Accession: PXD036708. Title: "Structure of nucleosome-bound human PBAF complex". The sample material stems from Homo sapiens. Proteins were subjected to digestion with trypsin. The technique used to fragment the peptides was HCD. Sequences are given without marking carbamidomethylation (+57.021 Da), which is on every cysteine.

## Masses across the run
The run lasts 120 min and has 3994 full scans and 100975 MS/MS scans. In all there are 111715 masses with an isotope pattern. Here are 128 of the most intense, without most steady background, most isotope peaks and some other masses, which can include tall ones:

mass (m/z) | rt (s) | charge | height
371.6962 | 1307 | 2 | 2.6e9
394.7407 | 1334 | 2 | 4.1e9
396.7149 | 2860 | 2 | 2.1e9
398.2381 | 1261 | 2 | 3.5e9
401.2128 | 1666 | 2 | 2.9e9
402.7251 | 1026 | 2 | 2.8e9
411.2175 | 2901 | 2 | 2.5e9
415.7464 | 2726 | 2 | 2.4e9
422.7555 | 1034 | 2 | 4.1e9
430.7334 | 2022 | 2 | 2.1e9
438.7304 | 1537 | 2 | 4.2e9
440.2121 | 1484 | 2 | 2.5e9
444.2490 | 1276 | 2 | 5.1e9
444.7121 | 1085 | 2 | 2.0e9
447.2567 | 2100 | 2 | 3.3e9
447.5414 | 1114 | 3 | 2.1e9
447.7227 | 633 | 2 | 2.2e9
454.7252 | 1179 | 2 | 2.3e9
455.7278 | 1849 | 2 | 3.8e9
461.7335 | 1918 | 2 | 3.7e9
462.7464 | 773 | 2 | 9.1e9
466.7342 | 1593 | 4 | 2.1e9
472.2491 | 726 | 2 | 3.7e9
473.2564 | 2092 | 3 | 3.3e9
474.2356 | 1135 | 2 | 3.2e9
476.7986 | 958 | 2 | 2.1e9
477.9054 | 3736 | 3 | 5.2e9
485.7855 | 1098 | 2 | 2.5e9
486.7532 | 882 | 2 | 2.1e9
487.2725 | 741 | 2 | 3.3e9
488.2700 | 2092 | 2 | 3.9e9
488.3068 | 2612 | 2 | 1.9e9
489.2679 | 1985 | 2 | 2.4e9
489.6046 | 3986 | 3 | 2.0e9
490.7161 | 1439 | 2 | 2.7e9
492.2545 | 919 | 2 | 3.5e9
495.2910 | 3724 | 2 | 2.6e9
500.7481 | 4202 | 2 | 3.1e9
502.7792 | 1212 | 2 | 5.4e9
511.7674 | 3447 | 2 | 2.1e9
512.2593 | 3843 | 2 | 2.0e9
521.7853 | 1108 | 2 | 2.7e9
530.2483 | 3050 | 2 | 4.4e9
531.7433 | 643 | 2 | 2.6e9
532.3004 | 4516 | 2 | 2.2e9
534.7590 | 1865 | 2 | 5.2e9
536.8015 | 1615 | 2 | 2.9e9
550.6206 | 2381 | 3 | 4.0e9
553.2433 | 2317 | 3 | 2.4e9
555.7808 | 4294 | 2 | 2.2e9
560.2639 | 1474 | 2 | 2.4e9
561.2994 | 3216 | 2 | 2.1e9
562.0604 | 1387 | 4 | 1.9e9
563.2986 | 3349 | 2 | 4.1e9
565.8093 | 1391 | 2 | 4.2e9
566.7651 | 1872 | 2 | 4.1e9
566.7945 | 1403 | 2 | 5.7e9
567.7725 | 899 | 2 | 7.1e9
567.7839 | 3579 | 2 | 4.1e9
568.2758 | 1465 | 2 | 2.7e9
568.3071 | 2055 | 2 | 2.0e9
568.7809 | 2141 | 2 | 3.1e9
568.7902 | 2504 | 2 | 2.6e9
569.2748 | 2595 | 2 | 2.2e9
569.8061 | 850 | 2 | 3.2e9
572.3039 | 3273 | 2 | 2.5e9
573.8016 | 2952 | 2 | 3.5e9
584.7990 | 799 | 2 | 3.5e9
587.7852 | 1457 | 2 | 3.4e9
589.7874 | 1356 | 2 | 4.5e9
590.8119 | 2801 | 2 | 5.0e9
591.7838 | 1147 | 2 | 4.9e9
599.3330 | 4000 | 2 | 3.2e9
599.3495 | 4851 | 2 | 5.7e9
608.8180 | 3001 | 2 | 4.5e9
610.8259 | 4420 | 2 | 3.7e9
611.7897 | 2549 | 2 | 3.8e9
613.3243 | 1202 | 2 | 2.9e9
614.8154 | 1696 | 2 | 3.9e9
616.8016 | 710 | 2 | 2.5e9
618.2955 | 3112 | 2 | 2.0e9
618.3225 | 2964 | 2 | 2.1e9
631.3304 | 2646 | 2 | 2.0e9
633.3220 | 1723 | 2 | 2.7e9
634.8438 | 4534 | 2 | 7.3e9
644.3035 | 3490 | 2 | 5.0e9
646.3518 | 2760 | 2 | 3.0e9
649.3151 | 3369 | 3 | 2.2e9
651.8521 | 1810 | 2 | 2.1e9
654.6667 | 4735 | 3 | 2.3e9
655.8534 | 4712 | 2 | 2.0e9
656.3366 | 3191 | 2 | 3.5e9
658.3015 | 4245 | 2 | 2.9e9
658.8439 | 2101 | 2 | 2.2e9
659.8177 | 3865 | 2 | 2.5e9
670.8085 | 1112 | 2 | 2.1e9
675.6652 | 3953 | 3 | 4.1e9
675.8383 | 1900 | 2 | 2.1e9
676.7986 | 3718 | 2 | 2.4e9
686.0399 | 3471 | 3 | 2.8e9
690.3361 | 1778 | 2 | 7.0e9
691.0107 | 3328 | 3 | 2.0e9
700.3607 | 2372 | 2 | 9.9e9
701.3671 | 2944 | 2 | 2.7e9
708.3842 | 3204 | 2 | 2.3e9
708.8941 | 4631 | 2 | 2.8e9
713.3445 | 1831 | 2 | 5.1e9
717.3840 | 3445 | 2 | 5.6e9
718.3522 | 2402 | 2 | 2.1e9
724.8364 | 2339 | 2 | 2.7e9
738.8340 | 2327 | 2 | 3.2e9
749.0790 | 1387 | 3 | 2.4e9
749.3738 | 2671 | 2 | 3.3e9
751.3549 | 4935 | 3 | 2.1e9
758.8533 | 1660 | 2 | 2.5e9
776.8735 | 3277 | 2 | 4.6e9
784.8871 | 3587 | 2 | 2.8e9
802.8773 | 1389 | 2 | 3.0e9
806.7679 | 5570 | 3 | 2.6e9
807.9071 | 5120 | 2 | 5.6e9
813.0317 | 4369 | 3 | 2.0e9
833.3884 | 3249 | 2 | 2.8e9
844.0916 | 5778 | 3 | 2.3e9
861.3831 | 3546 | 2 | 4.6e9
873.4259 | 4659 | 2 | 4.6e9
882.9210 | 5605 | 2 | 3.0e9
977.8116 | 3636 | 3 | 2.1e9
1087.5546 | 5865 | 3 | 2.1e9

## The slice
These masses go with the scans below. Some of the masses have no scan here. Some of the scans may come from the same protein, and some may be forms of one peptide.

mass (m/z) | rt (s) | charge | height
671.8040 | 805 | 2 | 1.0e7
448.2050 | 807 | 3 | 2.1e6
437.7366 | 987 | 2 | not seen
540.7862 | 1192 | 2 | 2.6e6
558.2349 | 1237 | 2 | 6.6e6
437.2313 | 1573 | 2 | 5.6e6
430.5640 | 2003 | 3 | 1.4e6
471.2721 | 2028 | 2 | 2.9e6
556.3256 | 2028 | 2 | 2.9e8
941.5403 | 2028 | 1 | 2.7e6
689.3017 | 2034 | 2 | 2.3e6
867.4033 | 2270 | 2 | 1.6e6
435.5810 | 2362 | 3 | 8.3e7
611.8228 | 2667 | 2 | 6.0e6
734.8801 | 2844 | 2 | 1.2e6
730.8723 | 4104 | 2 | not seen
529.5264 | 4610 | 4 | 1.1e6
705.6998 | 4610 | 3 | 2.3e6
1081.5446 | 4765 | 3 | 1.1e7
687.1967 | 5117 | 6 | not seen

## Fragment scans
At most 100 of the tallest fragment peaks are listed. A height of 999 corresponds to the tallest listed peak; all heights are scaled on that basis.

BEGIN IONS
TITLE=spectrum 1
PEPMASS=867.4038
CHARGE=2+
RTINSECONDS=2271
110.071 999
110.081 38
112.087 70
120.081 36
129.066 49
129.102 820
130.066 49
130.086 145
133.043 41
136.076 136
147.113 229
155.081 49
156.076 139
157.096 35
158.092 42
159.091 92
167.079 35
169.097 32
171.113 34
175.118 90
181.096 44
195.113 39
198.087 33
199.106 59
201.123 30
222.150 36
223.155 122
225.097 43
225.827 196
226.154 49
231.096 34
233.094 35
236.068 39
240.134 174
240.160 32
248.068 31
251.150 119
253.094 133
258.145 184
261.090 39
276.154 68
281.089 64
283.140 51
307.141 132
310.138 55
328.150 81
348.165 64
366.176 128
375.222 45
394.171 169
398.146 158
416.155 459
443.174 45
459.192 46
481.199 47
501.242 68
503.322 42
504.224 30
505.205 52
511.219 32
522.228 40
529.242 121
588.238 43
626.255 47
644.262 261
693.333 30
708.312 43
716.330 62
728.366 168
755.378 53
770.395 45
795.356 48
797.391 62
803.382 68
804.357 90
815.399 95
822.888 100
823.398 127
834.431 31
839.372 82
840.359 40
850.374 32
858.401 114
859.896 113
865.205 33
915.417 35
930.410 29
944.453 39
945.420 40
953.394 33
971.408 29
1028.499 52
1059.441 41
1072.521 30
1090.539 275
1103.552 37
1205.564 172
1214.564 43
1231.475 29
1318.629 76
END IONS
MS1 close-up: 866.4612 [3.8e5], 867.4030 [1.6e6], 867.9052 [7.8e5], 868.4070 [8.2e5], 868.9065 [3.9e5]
Likeliest peptide: YDHLDPTEMEKVEK (confidence 0.99)
Protein: Heat shock 70 kDa protein 4L (HSPA4L, O95757)
Peak labels:
110.071: immonium H
129.102: y1-H2O
416.155: b3
1090.539: y9
644.262: b5
147.113: y1
258.145: y2-H2O
1205.564: y10
728.366: y12 2+
398.146: b3-H2O
130.086: y1-NH3
136.076: immonium Y
253.094: int. DH
366.176: int. DHL
223.155: int. HL-CO
529.242: b4
251.150: int. HL
858.401: parent-H2O 2+
328.150: int. PTE
276.154: y2
501.242: a4
716.330: int. PTEMEK
199.106: int. PT
310.138: int. PTE-H2O
481.199: int. DHLD
626.255: b5-H2O
459.192: int. PTEM
375.222: y3
443.174: int. DPTE
181.096: int. PT-H2O
225.097: int. DH-CO
503.322: y4
261.090: b2-H2O
231.096: int. TE
171.113: int. PT-CO
953.394: b8-H2O
1072.521: y9-H2O
971.408: b8
1231.475: b10

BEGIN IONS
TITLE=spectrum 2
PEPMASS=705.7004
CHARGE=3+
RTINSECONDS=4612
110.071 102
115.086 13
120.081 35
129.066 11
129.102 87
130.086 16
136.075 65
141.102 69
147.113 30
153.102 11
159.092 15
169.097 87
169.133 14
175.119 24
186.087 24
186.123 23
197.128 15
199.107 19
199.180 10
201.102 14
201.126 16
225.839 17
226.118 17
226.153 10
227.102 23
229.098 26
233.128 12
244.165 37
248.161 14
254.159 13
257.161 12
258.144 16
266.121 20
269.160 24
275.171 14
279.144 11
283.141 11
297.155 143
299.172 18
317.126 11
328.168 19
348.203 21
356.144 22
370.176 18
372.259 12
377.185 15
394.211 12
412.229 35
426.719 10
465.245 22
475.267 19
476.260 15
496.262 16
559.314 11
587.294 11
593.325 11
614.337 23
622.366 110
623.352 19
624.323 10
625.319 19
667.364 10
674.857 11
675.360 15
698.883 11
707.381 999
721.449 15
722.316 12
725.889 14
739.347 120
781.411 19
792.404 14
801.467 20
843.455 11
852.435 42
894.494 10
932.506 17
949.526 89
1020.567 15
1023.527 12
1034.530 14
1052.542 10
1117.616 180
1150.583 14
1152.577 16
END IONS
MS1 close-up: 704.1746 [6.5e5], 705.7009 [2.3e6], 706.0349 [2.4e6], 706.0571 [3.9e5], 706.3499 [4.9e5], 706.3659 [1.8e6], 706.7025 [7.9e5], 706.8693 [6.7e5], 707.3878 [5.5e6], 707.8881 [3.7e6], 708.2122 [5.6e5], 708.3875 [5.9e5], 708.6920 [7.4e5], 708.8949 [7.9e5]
Likeliest peptide: RPQGGQDILSMMGQLMKPK (confidence 0.90)
Protein: RuvB-like 1 (RUVBL1, Q9Y265)
Peak labels:
739.347: b7
129.102: y1-H2O
852.435: b8
244.165: y2
147.113: y1
801.467: y7
370.176: b7 2+
932.506: y8
130.086: y1-NH3
496.262: b5
1034.530: b10-H2O
1150.583: y10
254.159: b2
722.316: b7-NH3
372.259: y3
624.323: b6
1052.542: b10
226.153: y2-H2O
426.719: b8 2+

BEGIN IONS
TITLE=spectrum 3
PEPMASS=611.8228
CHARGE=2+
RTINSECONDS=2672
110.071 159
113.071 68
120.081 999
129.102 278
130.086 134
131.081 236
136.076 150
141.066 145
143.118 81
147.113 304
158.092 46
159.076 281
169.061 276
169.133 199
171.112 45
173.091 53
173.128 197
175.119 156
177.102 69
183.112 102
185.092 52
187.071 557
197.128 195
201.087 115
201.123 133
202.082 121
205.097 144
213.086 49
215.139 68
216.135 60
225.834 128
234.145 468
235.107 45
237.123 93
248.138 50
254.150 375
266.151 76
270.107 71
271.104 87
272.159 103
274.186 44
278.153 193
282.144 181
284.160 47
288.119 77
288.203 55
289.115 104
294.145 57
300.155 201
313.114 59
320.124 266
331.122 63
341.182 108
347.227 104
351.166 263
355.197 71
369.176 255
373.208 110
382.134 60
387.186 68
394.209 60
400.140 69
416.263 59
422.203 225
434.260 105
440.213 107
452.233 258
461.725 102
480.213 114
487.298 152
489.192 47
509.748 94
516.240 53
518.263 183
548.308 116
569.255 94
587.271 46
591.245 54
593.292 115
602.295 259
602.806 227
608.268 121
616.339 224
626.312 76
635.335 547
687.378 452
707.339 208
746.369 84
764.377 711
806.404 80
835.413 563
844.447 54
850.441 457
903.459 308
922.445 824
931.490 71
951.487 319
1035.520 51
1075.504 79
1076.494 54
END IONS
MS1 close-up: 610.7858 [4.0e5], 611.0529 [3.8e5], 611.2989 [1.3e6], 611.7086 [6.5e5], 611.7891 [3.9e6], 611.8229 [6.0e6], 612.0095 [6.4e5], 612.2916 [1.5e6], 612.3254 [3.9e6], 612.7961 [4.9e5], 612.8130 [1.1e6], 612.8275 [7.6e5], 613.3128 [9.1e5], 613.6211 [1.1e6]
Likeliest peptide: ASLTYAEAQLR (confidence 0.99)
Protein: Exosome complex exonuclease RRP44 (DIS3, Q9Y2L1)
Peak labels:
850.441: y7
687.378: y6
254.150: b3-H2O
951.487: y8
159.076: b2
131.081: a2
616.339: y5
518.263: b5-H2O
175.119: y1
487.298: y4
136.076: immonium Y
141.066: b2-H2O
373.208: b4
272.159: b3
355.197: b4-H2O
416.263: y3
288.203: y2
158.092: y1-NH3
Probable second peptide in the scan: FGDPVVQSDMK, 2+, precursor 611.79. Ions: y1 147.113, b2 205.097, y2 278.153, b3 320.124, y4 480.213, y5 608.268, y6 707.339, y7 806.404, y8 903.459, y10 1075.504

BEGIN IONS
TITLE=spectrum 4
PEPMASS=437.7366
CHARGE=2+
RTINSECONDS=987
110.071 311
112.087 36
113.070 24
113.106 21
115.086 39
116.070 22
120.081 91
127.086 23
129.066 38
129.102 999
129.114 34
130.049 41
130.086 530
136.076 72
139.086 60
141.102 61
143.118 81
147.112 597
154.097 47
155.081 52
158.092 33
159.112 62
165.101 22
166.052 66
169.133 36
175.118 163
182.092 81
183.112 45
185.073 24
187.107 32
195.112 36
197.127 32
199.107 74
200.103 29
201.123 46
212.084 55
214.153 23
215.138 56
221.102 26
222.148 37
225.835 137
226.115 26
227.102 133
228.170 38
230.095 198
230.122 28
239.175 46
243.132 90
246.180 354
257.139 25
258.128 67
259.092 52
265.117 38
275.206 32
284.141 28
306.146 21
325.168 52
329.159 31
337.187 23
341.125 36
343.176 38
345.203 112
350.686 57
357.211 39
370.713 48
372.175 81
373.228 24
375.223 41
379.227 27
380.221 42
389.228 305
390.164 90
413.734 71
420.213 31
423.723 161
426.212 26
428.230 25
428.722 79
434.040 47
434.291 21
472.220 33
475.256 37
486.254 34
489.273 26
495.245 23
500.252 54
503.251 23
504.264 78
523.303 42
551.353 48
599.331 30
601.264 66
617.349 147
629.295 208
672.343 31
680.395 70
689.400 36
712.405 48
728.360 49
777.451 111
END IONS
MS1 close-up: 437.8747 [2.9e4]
Likeliest peptide: none found

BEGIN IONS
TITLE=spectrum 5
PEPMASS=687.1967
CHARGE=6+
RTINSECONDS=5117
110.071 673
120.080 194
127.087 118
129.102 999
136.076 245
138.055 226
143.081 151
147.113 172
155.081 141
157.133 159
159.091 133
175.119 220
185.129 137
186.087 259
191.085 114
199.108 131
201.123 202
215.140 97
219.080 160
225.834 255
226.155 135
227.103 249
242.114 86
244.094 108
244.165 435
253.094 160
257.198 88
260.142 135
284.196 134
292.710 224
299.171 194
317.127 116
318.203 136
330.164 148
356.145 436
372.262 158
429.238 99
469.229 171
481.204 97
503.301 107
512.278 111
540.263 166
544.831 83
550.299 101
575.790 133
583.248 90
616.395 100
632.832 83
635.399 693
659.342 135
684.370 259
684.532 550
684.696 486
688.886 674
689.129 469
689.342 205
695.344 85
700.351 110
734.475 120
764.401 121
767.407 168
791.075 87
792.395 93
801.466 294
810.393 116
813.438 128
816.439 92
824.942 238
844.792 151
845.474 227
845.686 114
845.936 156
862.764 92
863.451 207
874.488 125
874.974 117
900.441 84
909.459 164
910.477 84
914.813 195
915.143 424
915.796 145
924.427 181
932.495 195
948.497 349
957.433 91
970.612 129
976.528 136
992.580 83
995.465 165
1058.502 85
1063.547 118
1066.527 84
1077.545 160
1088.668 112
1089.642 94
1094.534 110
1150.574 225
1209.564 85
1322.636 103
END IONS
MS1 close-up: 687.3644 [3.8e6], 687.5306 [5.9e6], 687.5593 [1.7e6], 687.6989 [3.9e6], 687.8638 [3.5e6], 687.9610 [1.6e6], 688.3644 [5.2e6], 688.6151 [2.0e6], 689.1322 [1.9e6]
Against scan 2, this peptide measures about 2003.06 Da heavier. Recurring here: scan 2's y1, y2, y3, y7, y8 and y10.
Likeliest peptide: KKEIIQDVTLHDLDVANARPQGGQDILSMMGQLMKPK (confidence 0.90)
Protein: RuvB-like 1 (RUVBL1, Q9Y265)
Peak labels:
129.102: b2 2+
688.886: y12 2+
110.071: immonium H
684.532: parent-NH3 6+ 13C
684.696: parent-NH3 6+ 13C2
244.165: y2
915.143: b25 3+ 13C
801.466: y7
684.370: parent-NH3 6+
824.942: b14 2+
1150.574: y10
914.813: b25 3+
932.495: y8
299.171: int. GQL
147.113: y1
767.407: y21 3+
372.262: y3
226.155: y2-H2O
575.790: y10 2+
874.488: b15 2+
1063.547: y9
317.127: int. MGQ
503.301: y4
550.299: b14 3+
616.395: y5
429.238: int. DVTL
481.204: int. HDLD
816.439: b14-NH3 2+
583.248: int. PQGGQD
257.198: b2
791.075: y22 3+

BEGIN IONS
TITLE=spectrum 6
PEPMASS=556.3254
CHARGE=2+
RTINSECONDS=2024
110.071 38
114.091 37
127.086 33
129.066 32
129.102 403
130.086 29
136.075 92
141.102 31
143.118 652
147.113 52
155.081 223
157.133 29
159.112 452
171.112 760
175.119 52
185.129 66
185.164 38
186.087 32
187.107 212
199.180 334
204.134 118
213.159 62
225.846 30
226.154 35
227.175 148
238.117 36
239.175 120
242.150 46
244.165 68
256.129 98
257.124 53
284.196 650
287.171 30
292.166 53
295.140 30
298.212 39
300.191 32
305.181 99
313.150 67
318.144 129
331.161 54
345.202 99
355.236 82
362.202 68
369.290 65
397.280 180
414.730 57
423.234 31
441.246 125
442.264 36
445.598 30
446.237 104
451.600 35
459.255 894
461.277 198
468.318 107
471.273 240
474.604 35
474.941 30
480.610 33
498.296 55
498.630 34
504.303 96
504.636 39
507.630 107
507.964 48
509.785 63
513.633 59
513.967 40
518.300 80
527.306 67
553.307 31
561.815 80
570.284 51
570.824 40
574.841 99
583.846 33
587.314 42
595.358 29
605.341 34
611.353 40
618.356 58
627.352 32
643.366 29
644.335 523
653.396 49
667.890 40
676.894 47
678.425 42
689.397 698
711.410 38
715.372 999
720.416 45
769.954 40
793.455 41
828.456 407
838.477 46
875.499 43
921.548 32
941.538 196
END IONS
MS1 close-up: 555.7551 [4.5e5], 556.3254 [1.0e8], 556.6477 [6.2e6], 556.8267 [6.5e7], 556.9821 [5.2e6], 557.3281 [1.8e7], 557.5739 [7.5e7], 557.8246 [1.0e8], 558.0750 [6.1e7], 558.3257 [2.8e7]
Likeliest peptide: AVLIAGQPGTGK (confidence 0.99)
Protein: RuvB-like 2 (RUVBL2, Q9Y230)
Peak labels:
715.372: y8
459.255: y5
171.112: b2
143.118: a2
284.196: b3
644.335: y7
828.456: y9
129.102: y1-H2O
199.180: int. LI-CO
471.273: y10 2+
155.081: int. PG
187.107: y2-NH3
941.538: y10
397.280: b4
227.175: int. LI
441.246: y5-H2O
204.134: y2
468.318: b5
305.181: y3
256.129: int. PGT
355.236: int. LIAG
362.202: y4
313.150: int. PGTG
185.129: int. IA
213.159: int. VL
414.730: y9 2+
257.124: int. AGQ
147.113: y1
570.284: y6-NH3
653.396: b7
242.150: int. IAG
587.314: y6
298.212: int. LIA
185.164: int. VL-CO
238.117: int. PGT-H2O
127.086: int. PG-CO
129.066: int. AG
186.087: int. GQ
287.171: y3-H2O
130.086: y1-NH3
157.133: int. IA-CO

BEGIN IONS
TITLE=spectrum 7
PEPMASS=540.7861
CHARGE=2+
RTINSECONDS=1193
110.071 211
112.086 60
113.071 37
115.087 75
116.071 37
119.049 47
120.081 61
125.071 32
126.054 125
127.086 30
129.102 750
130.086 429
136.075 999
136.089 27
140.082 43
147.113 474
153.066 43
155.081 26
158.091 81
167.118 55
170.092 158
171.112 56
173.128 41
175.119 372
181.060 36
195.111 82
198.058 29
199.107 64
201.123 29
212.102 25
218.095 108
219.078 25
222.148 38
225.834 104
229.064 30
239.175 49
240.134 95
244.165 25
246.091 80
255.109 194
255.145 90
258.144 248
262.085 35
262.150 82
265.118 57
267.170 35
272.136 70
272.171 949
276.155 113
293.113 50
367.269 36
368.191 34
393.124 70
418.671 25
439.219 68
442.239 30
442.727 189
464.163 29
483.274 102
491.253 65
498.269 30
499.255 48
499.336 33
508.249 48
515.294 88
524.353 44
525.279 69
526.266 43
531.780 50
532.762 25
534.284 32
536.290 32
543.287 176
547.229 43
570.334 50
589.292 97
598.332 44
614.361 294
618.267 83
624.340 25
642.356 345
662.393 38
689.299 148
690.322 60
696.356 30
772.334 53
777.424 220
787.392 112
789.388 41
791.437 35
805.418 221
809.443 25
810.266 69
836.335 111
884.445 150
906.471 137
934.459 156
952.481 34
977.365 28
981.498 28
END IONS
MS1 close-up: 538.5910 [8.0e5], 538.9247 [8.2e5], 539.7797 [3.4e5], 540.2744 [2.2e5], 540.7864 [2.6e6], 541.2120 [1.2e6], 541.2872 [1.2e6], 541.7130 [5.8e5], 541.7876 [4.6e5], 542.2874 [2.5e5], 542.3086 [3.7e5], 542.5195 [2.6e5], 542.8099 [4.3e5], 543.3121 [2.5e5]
Likeliest peptide: DRLGTVYEK (confidence 0.99)
Protein: Heat shock 70 kDa protein 4L (HSPA4L, O95757)
Peak labels:
136.075: immonium Y
129.102: y1-H2O
147.113: y1
130.086: y1-NH3
642.356: b6
614.361: a6
258.144: y2-H2O
805.418: b7
777.424: a7
255.109: b2-NH3
543.287: b5
934.459: b8
906.471: a8
276.155: y2
483.274: y8 2+
515.294: a5
272.136: b2
525.279: b5-H2O
439.219: y3
112.086: immonium R-NH3
531.780: parent-H2O 2+
526.266: b5-NH3
791.437: y7-H2O
368.191: b3-NH3
442.239: b4
696.356: y6
809.443: y7
624.340: b6-H2O
Probable second peptide in the scan: NMM(+15.99)AACDPR, 2+, precursor 541.21. Ions: y1 175.119, b2 246.091, y2 272.171, b3 393.124, b4 464.163, y4 547.229, y5 618.267, y6 689.299, y7 836.335

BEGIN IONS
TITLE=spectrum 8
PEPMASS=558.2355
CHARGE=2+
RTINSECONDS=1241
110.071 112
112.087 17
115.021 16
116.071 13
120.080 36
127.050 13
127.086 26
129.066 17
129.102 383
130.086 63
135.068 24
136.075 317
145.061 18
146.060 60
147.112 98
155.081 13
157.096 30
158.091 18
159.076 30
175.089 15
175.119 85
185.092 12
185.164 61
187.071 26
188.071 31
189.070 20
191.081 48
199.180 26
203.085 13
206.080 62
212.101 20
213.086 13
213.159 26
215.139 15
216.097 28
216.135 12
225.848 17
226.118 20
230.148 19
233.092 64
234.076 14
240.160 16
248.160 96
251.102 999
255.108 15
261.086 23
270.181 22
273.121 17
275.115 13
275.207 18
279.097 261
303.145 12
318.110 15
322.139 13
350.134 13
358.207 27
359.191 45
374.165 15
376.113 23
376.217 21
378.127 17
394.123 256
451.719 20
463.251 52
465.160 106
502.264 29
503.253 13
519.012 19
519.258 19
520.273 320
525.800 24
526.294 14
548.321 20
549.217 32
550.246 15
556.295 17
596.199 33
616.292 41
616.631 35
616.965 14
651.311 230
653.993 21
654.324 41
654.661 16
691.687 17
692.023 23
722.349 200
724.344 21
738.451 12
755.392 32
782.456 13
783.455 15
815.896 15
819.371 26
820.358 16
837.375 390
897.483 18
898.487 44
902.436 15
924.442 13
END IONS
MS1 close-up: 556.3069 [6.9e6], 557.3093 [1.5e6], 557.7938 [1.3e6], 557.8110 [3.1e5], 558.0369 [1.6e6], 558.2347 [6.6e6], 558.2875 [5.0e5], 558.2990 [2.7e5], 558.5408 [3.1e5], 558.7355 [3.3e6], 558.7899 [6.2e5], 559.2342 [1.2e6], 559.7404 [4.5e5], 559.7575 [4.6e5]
Likeliest peptide: DYDAMGSQTK (confidence 0.99)
Protein: RuvB-like 2 (RUVBL2, Q9Y230)
Peak labels:
251.102: a2
837.375: y8
129.102: y1-H2O
520.273: y5
136.075: immonium Y
279.097: b2
394.123: b3
651.311: y6
722.349: y7
465.160: b4
147.112: y1
248.160: y2
130.086: y1-NH3
463.251: y4
359.191: y3-NH3
596.199: b5
159.076: int. DA-CO
502.264: y5-H2O
216.097: int. SQ
358.207: y3-H2O
187.071: int. DA
819.371: y8-H2O
376.113: b3-H2O
261.086: b2-H2O
376.217: y3
189.070: int. MG
230.148: y2-H2O
145.061: int. GS
273.121: int. GSQ
374.165: int. GSQT
255.108: int. GSQ-H2O
318.110: int. DAM
175.089: int. AM-CO
203.085: int. AM
127.050: int. GS-H2O
350.134: int. YDA

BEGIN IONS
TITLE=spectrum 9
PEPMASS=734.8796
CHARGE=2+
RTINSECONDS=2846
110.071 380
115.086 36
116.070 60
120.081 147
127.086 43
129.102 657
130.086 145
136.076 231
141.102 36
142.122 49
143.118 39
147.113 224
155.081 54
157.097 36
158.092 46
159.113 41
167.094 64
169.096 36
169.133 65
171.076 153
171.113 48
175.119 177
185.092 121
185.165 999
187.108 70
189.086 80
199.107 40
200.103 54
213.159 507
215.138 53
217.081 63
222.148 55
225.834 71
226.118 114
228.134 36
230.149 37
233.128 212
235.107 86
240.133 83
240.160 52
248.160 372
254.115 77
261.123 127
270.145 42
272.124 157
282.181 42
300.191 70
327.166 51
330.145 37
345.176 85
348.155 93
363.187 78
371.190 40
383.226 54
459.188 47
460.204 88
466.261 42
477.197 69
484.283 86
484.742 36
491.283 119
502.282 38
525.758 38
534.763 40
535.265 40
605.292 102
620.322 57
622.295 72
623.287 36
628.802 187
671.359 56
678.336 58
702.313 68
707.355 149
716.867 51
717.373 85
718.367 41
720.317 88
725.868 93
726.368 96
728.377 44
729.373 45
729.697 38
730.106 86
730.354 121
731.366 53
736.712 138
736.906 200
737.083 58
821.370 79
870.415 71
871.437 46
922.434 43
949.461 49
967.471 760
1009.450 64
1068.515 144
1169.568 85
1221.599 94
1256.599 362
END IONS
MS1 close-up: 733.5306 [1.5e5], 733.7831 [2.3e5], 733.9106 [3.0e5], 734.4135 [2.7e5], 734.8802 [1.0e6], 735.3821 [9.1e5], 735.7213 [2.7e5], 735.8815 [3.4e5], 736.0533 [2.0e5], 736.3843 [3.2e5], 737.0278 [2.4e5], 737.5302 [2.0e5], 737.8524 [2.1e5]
Likeliest peptide: IVSTTPYSEKDTK (confidence 0.99)
Protein: RuvB-like 2 (RUVBL2, Q9Y230)
Peak labels:
185.165: a2
967.471: y8
129.102: y1-H2O
213.159: b2
248.160: y2
1256.599: y11
136.076: immonium Y
147.113: y1
233.128: int. PY-CO
628.802: y11 2+
171.076: int. ST-H2O
707.355: y6
130.086: y1-NH3
1068.515: y9
261.123: int. PY
491.283: y4
605.292: int. PYSEK
726.368: parent-NH3 2+
1221.599: b11
725.868: parent-H2O 2+
348.155: int. PYS
720.317: int. PYSEKD
460.204: int. SEKD
345.176: y3-H2O
1169.568: y10
189.086: int. ST
363.187: y3
870.415: y7
300.191: b3
187.108: int. VS
477.197: int. PYSE
217.081: int. SE
678.336: y12 2+
620.322: y5
383.226: b4-H2O
949.461: y8-H2O
171.113: int. TP-CO
282.181: b3-H2O
159.113: int. VS-CO
535.265: y9 2+ 13C
534.763: y9 2+
199.107: int. TP
502.282: b5
525.758: y9-H2O 2+
230.149: y2-H2O
330.145: int. PYS-H2O
169.096: int. VS-H2O

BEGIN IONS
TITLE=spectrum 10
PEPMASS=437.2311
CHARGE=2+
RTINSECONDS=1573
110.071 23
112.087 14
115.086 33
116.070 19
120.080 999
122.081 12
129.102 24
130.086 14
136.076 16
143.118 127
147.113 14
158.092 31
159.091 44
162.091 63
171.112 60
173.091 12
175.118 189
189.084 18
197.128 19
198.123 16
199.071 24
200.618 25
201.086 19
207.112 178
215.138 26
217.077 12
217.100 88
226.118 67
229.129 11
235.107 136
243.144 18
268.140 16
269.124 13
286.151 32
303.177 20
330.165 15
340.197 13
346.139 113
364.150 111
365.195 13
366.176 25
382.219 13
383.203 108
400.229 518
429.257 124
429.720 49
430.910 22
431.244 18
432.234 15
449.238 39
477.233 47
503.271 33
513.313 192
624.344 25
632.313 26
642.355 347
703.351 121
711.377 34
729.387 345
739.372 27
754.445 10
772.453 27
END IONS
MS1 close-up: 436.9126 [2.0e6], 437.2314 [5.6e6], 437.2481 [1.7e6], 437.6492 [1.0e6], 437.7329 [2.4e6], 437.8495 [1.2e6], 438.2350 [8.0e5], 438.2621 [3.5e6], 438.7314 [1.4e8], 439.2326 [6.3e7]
Likeliest peptide: AVAEAAWR (confidence 0.90)
Protein: Calcium uptake protein 3, mitochondrial (MICU3, Q86XE3)
Peak labels:
175.118: y1
143.118: a2
703.351: y6
171.112: b2
159.091: immonium W
503.271: y4
158.092: y1-NH3
632.313: y5
432.234: y3
112.087: immonium R-NH3

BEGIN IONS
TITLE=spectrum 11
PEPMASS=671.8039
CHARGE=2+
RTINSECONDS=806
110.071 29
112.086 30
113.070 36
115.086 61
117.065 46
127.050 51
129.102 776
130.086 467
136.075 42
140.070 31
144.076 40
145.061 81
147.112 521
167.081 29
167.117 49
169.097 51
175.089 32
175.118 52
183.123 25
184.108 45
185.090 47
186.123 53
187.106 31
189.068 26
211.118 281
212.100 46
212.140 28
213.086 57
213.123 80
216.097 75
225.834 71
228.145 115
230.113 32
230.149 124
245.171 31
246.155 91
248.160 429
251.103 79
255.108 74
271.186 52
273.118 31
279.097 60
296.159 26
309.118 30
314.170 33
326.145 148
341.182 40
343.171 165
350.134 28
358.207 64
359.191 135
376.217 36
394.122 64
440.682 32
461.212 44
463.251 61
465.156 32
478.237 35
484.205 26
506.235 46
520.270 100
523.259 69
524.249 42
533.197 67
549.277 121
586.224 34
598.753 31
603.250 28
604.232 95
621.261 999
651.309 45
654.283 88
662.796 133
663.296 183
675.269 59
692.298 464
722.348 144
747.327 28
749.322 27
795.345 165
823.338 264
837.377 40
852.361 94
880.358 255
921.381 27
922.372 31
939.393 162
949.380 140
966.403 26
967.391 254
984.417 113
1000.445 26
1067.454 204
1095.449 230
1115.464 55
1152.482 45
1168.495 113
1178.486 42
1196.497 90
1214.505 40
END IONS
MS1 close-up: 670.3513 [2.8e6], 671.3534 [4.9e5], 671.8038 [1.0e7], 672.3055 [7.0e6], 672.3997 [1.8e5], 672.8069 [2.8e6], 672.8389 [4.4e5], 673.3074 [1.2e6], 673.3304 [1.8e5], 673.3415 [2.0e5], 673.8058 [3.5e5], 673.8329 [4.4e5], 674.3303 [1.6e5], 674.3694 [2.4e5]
Compared with scan 8, the neutral mass is about 227.14 Da heavier. The peaks in common include that scan's y1, y2, y3, y4, y5, y6, y7 and y8. Moved by the same mass: that scan's b2 to 506.235 (b4 here), b3 to 621.261 (b5 here), b4 to 692.298 (b6 here), b5 to 823.338 (b7 here).
Likeliest peptide: ARDYDAMGSQTK (confidence 0.99)
Protein: RuvB-like 2 (RUVBL2, Q9Y230)
Peak labels:
621.261: b5
129.102: y1-H2O
147.112: y1
130.086: y1-NH3
692.298: b6
248.160: y2
211.118: b2-NH3
823.338: b7
880.358: b8
967.391: b9
1095.449: b10
1067.454: a10
663.296: parent-NH3 2+
343.171: b3
795.345: a7
939.393: a9
326.145: b3-NH3
722.348: y7
949.380: b9-H2O
359.191: y3-NH3
662.796: parent-H2O 2+
230.149: y2-H2O
228.145: b2
1168.495: a11
520.270: y5
604.232: b5-NH3
852.361: a8
1196.497: b11
145.061: int. GS
251.103: int. DY-CO
216.097: int. SQ
255.108: int. GSQ-H2O
394.122: int. DYD
358.207: y3-H2O
463.251: y4
279.097: int. DY
675.269: b6-NH3
1115.464: y10
127.050: int. GS-H2O
117.065: int. GS-CO
506.235: b4
651.309: y6
1178.486: b11-H2O
136.075: immonium Y
837.377: y8
376.217: y3
478.237: a4
230.113: int. QT
440.682: b8 2+
273.118: int. GSQ
598.753: b11 2+
112.086: immonium R-NH3
603.250: b5-H2O
350.134: int. YDA
1000.445: y9
189.068: int. MG

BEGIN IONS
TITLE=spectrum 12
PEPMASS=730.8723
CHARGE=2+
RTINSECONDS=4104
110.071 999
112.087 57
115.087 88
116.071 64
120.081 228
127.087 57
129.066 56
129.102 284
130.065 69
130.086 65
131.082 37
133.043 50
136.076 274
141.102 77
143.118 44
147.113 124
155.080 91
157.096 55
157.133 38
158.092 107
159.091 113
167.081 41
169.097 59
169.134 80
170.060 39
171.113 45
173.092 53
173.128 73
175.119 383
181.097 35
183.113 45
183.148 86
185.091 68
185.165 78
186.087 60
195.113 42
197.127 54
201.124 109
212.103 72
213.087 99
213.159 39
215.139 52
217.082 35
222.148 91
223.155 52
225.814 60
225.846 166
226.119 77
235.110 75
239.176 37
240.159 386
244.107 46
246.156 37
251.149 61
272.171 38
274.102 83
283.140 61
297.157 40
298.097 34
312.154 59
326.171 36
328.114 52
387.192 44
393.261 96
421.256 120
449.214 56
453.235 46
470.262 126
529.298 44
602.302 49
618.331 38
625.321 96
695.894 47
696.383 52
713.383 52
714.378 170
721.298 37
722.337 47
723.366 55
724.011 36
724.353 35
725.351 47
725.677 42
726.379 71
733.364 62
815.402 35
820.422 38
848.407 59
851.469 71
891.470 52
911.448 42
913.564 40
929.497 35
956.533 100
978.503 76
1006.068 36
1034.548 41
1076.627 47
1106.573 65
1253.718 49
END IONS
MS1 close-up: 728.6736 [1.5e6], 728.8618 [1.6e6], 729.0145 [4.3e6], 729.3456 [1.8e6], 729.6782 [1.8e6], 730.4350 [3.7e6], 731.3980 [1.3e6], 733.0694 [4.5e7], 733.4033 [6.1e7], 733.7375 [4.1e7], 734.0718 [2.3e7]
Likeliest peptide: unidentified

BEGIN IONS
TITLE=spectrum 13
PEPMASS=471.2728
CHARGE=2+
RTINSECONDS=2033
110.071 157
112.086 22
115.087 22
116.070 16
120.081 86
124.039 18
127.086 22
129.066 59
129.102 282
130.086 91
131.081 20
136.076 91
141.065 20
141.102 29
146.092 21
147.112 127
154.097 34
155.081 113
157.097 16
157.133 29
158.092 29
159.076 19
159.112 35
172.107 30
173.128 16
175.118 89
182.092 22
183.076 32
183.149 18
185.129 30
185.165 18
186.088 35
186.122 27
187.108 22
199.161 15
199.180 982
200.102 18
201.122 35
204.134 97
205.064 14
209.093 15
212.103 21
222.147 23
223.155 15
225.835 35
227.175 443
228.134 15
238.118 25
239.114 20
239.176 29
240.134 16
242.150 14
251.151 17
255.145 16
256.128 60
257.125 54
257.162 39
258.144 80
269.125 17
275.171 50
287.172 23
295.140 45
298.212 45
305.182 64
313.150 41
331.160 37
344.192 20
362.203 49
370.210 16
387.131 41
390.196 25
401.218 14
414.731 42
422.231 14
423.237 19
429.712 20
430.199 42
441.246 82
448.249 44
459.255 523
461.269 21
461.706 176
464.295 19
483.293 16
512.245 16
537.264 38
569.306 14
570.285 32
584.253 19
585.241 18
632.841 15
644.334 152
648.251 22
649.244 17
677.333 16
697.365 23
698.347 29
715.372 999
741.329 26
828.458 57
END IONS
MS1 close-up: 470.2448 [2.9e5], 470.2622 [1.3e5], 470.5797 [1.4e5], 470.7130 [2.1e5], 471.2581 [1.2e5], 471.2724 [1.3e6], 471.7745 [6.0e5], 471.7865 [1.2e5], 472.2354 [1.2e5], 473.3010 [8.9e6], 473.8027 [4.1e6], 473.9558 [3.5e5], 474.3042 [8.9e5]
Compared with scan 6, this peptide measures about 170.11 Da lighter. The two peak together, so the shorter may have broken off the longer in the ion source. Recurring here: scan 6's y2, y3, y4, y5, y7, y8, y9 and y9 2+. Shifted by that mass: scan 6's b4 to 227.175 (b2 here), b5 to 298.212 (b3 here), b7 to 483.293 (b5 here).
Likeliest peptide: LIAGQPGTGK (confidence 0.99)
Protein: RuvB-like 2 (RUVBL2, Q9Y230)
Peak labels:
715.372: y8
199.180: a2
459.255: y5
227.175: b2
129.102: y1-H2O
644.334: y7
147.112: y1
155.081: int. PG
204.134: y2
130.086: y1-NH3
441.246: y5-H2O
305.182: y3
256.128: int. PGT
129.066: int. AG
828.458: y9
257.125: int. AGQ
362.203: y4
298.212: b3
414.731: y9 2+
313.150: int. PGTG
186.088: int. GQ
570.285: y6-NH3
185.129: int. IA
157.133: int. IA-CO
158.092: int. GQ-CO
698.347: y8-NH3
186.122: y2-H2O
238.118: int. PGT-H2O
287.172: y3-H2O
697.365: y8-H2O
187.108: y2-NH3
127.086: int. PG-CO
141.065: int. GT-H2O
344.192: y4-H2O
131.081: int. GT-CO
159.076: int. GT
483.293: b5
370.210: int. IAGQ
569.306: y6-H2O
242.150: int. IAG

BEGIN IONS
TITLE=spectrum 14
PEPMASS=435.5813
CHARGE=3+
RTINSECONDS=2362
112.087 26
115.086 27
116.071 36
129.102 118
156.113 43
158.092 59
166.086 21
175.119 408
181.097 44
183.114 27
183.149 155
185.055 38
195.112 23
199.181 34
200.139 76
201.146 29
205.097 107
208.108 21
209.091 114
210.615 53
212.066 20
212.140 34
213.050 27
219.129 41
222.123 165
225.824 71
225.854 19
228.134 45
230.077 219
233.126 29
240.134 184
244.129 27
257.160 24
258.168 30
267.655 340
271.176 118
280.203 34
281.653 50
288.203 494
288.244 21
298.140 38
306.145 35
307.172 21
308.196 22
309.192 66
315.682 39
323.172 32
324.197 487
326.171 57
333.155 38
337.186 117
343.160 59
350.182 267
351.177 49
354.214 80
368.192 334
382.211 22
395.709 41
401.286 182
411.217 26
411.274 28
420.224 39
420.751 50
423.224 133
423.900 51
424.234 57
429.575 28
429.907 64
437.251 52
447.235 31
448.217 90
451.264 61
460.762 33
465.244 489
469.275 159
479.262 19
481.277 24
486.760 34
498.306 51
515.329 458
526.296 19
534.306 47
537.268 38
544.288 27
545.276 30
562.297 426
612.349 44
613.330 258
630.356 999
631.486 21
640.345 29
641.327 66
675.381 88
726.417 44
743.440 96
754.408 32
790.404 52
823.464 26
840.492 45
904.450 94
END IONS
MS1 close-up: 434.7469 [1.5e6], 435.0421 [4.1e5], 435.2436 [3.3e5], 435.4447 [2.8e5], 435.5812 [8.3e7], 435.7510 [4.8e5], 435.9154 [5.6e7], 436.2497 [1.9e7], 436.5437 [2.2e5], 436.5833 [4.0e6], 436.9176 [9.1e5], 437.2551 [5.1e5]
Likeliest peptide: APPNALPENLLR (confidence 0.90)
Protein: Histone-lysine N-methyltransferase MECOM (MECOM, Q03112)
Peak labels:
288.203: y2
515.329: y4
175.119: y1
401.286: y3
271.176: y2-NH3
904.450: b9
429.907: parent-NH3 3+
158.092: y1-NH3
790.404: b8
498.306: y4-NH3
258.168: y4 2+
201.146: y3 2+
429.575: parent-H2O 3+
112.087: immonium R-NH3

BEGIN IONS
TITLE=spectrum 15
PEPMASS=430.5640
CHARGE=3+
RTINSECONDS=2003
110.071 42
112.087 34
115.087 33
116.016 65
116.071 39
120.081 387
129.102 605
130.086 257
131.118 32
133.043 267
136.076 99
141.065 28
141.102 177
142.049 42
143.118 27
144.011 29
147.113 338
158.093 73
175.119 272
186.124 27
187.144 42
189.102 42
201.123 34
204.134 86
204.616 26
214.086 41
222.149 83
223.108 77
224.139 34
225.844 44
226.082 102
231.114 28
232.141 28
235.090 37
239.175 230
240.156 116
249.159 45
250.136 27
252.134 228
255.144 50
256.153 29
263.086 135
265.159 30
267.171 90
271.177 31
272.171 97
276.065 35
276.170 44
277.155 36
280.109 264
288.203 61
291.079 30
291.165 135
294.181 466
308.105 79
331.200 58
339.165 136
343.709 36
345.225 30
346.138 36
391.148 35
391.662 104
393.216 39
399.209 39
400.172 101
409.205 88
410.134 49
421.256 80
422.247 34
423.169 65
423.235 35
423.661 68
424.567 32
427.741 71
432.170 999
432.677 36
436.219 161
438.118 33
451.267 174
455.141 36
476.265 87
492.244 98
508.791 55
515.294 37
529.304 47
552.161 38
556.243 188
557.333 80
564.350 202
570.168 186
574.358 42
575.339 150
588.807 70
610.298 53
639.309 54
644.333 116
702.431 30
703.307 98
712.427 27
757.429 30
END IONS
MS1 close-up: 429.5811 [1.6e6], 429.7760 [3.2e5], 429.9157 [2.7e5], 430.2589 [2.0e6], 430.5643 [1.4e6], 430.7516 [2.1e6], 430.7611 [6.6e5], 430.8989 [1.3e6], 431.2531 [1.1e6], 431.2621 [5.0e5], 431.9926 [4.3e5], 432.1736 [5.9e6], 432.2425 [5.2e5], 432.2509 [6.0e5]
Likeliest peptide: QD(-18.01)LPPLDEKPR (confidence 0.40)
Protein: Heat shock 70 kDa protein 4L (HSPA4L, O95757), if the peptide is right
Peak labels:
175.119: y1
436.219: b4
339.165: b3
644.333: y5
226.082: b2
272.171: y2
476.265: y8 2+
158.093: y1-NH3
427.741: y7 2+
255.144: y2-NH3
529.304: y4
112.087: immonium R-NH3
424.567: parent-H2O 3+
265.159: y4 2+
256.153: y4-H2O 2+

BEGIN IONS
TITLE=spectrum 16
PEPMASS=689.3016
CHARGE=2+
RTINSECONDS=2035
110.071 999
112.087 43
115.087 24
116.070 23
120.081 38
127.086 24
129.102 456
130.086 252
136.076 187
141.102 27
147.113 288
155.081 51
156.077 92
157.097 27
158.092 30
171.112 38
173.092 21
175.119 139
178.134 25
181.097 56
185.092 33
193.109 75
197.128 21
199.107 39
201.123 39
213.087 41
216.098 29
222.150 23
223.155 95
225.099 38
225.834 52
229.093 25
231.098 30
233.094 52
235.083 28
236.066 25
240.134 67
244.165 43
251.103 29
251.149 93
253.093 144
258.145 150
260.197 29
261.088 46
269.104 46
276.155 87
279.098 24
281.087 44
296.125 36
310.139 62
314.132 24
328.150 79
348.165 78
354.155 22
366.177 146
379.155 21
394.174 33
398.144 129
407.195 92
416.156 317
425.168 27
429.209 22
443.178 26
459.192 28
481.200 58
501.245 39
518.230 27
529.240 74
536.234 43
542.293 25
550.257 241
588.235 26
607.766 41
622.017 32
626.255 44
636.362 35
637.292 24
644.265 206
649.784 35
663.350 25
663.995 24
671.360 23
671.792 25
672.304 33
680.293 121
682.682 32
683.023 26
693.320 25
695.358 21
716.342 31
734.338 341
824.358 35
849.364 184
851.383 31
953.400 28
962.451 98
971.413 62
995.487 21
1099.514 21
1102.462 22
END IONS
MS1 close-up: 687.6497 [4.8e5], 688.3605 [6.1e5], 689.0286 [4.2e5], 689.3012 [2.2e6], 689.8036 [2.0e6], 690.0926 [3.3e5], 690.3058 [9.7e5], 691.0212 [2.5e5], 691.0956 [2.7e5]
Compared with scan 1, the neutral mass is about 356.20 Da lighter. Recurring here: scan 1's b3, b4, b5, b8, y1 and y2. Shifted by that mass, divided by the ion's charge: scan 1's y9 to 734.338 (y6 here), y10 to 849.364 (y7 here), y12 2+ to 550.257 (y9 2+ here).
Likeliest peptide: YDHLDPTEMEK (confidence 0.99)
Protein: Heat shock 70 kDa protein 4L (HSPA4L, O95757)
Peak labels:
110.071: immonium H
129.102: y1-H2O
734.338: y6
416.156: b3
147.113: y1
130.086: y1-NH3
550.257: y9 2+
644.265: b5
136.076: immonium Y
849.364: y7
258.145: y2-H2O
366.177: int. DHL
253.093: int. DH
398.144: b3-H2O
680.293: parent-H2O 2+
962.451: y8
223.155: int. HL-CO
251.149: int. HL
407.195: y3
276.155: y2
328.150: int. PTE
529.240: b4
971.413: b8
310.139: y5-H2O 2+
481.200: int. DHLD
181.097: int. PT-H2O
261.088: b2-H2O
626.255: b5-H2O
536.234: y4
607.766: y10 2+
213.087: int. DP
501.245: a4
199.107: int. PT
225.099: int. DH-CO
171.112: int. PT-CO
296.125: int. DPT-H2O
824.358: b7-H2O
185.092: int. DP-CO
231.098: int. TE
251.103: a2
953.400: b8-H2O
459.192: int. PTEM
518.230: y4-H2O
443.178: int. DPTE
588.235: int. PTEME
637.292: y5
314.132: int. DPT
279.098: b2
1102.462: b9
1099.514: y9

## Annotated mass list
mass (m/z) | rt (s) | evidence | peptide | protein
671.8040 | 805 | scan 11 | ARDYDAMGSQTK | RUVBL2
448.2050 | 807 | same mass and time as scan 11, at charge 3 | ARDYDAMGSQTK | RUVBL2
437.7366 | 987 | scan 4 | unlabelled | -
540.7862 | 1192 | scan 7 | DRLGTVYEK | HSPA4L
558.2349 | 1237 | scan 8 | DYDAMGSQTK | RUVBL2
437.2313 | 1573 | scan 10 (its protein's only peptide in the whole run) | AVAEAAWR | MICU3 (rests on one peptide)
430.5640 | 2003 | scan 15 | QD(-18.01)LPPLDEKPR (only a guess) | HSPA4L, if the peptide is right
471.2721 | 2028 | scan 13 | LIAGQPGTGK | RUVBL2
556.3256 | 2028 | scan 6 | AVLIAGQPGTGK | RUVBL2
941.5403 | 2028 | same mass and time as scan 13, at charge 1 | LIAGQPGTGK | RUVBL2
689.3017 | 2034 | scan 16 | YDHLDPTEMEK | HSPA4L
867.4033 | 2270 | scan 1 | YDHLDPTEMEKVEK | HSPA4L
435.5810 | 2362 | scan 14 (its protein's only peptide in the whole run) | APPNALPENLLR | MECOM (rests on one peptide)
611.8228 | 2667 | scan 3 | ASLTYAEAQLR | DIS3
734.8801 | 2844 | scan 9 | IVSTTPYSEKDTK | RUVBL2
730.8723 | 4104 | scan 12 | unlabelled | -
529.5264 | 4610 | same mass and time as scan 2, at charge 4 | RPQGGQDILSMMGQLMKPK | RUVBL1
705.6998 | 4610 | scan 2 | RPQGGQDILSMMGQLMKPK | RUVBL1
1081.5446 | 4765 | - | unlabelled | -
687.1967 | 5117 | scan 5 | KKEIIQDVTLHDLDVANARPQGGQDILSMMGQLMKPK | RUVBL1

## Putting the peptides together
- Scans 1, 7 and 16: 3 peptides of Heat shock 70 kDa protein 4L (HSPA4L, O95757). These scans cover residues 633-641 and 726-739 of its 839 residues. Scan 15 may belong here too.
- Scans 2 and 5: 2 peptides of RuvB-like 1 (RUVBL1, Q9Y265). These scans cover residues 231-267 of its 456 residues.
- Scans 6, 8, 9, 11 and 13: 5 peptides of RuvB-like 2 (RUVBL2, Q9Y230). These scans cover residues 72-83, 212-223 and 356-368 of its 463 residues.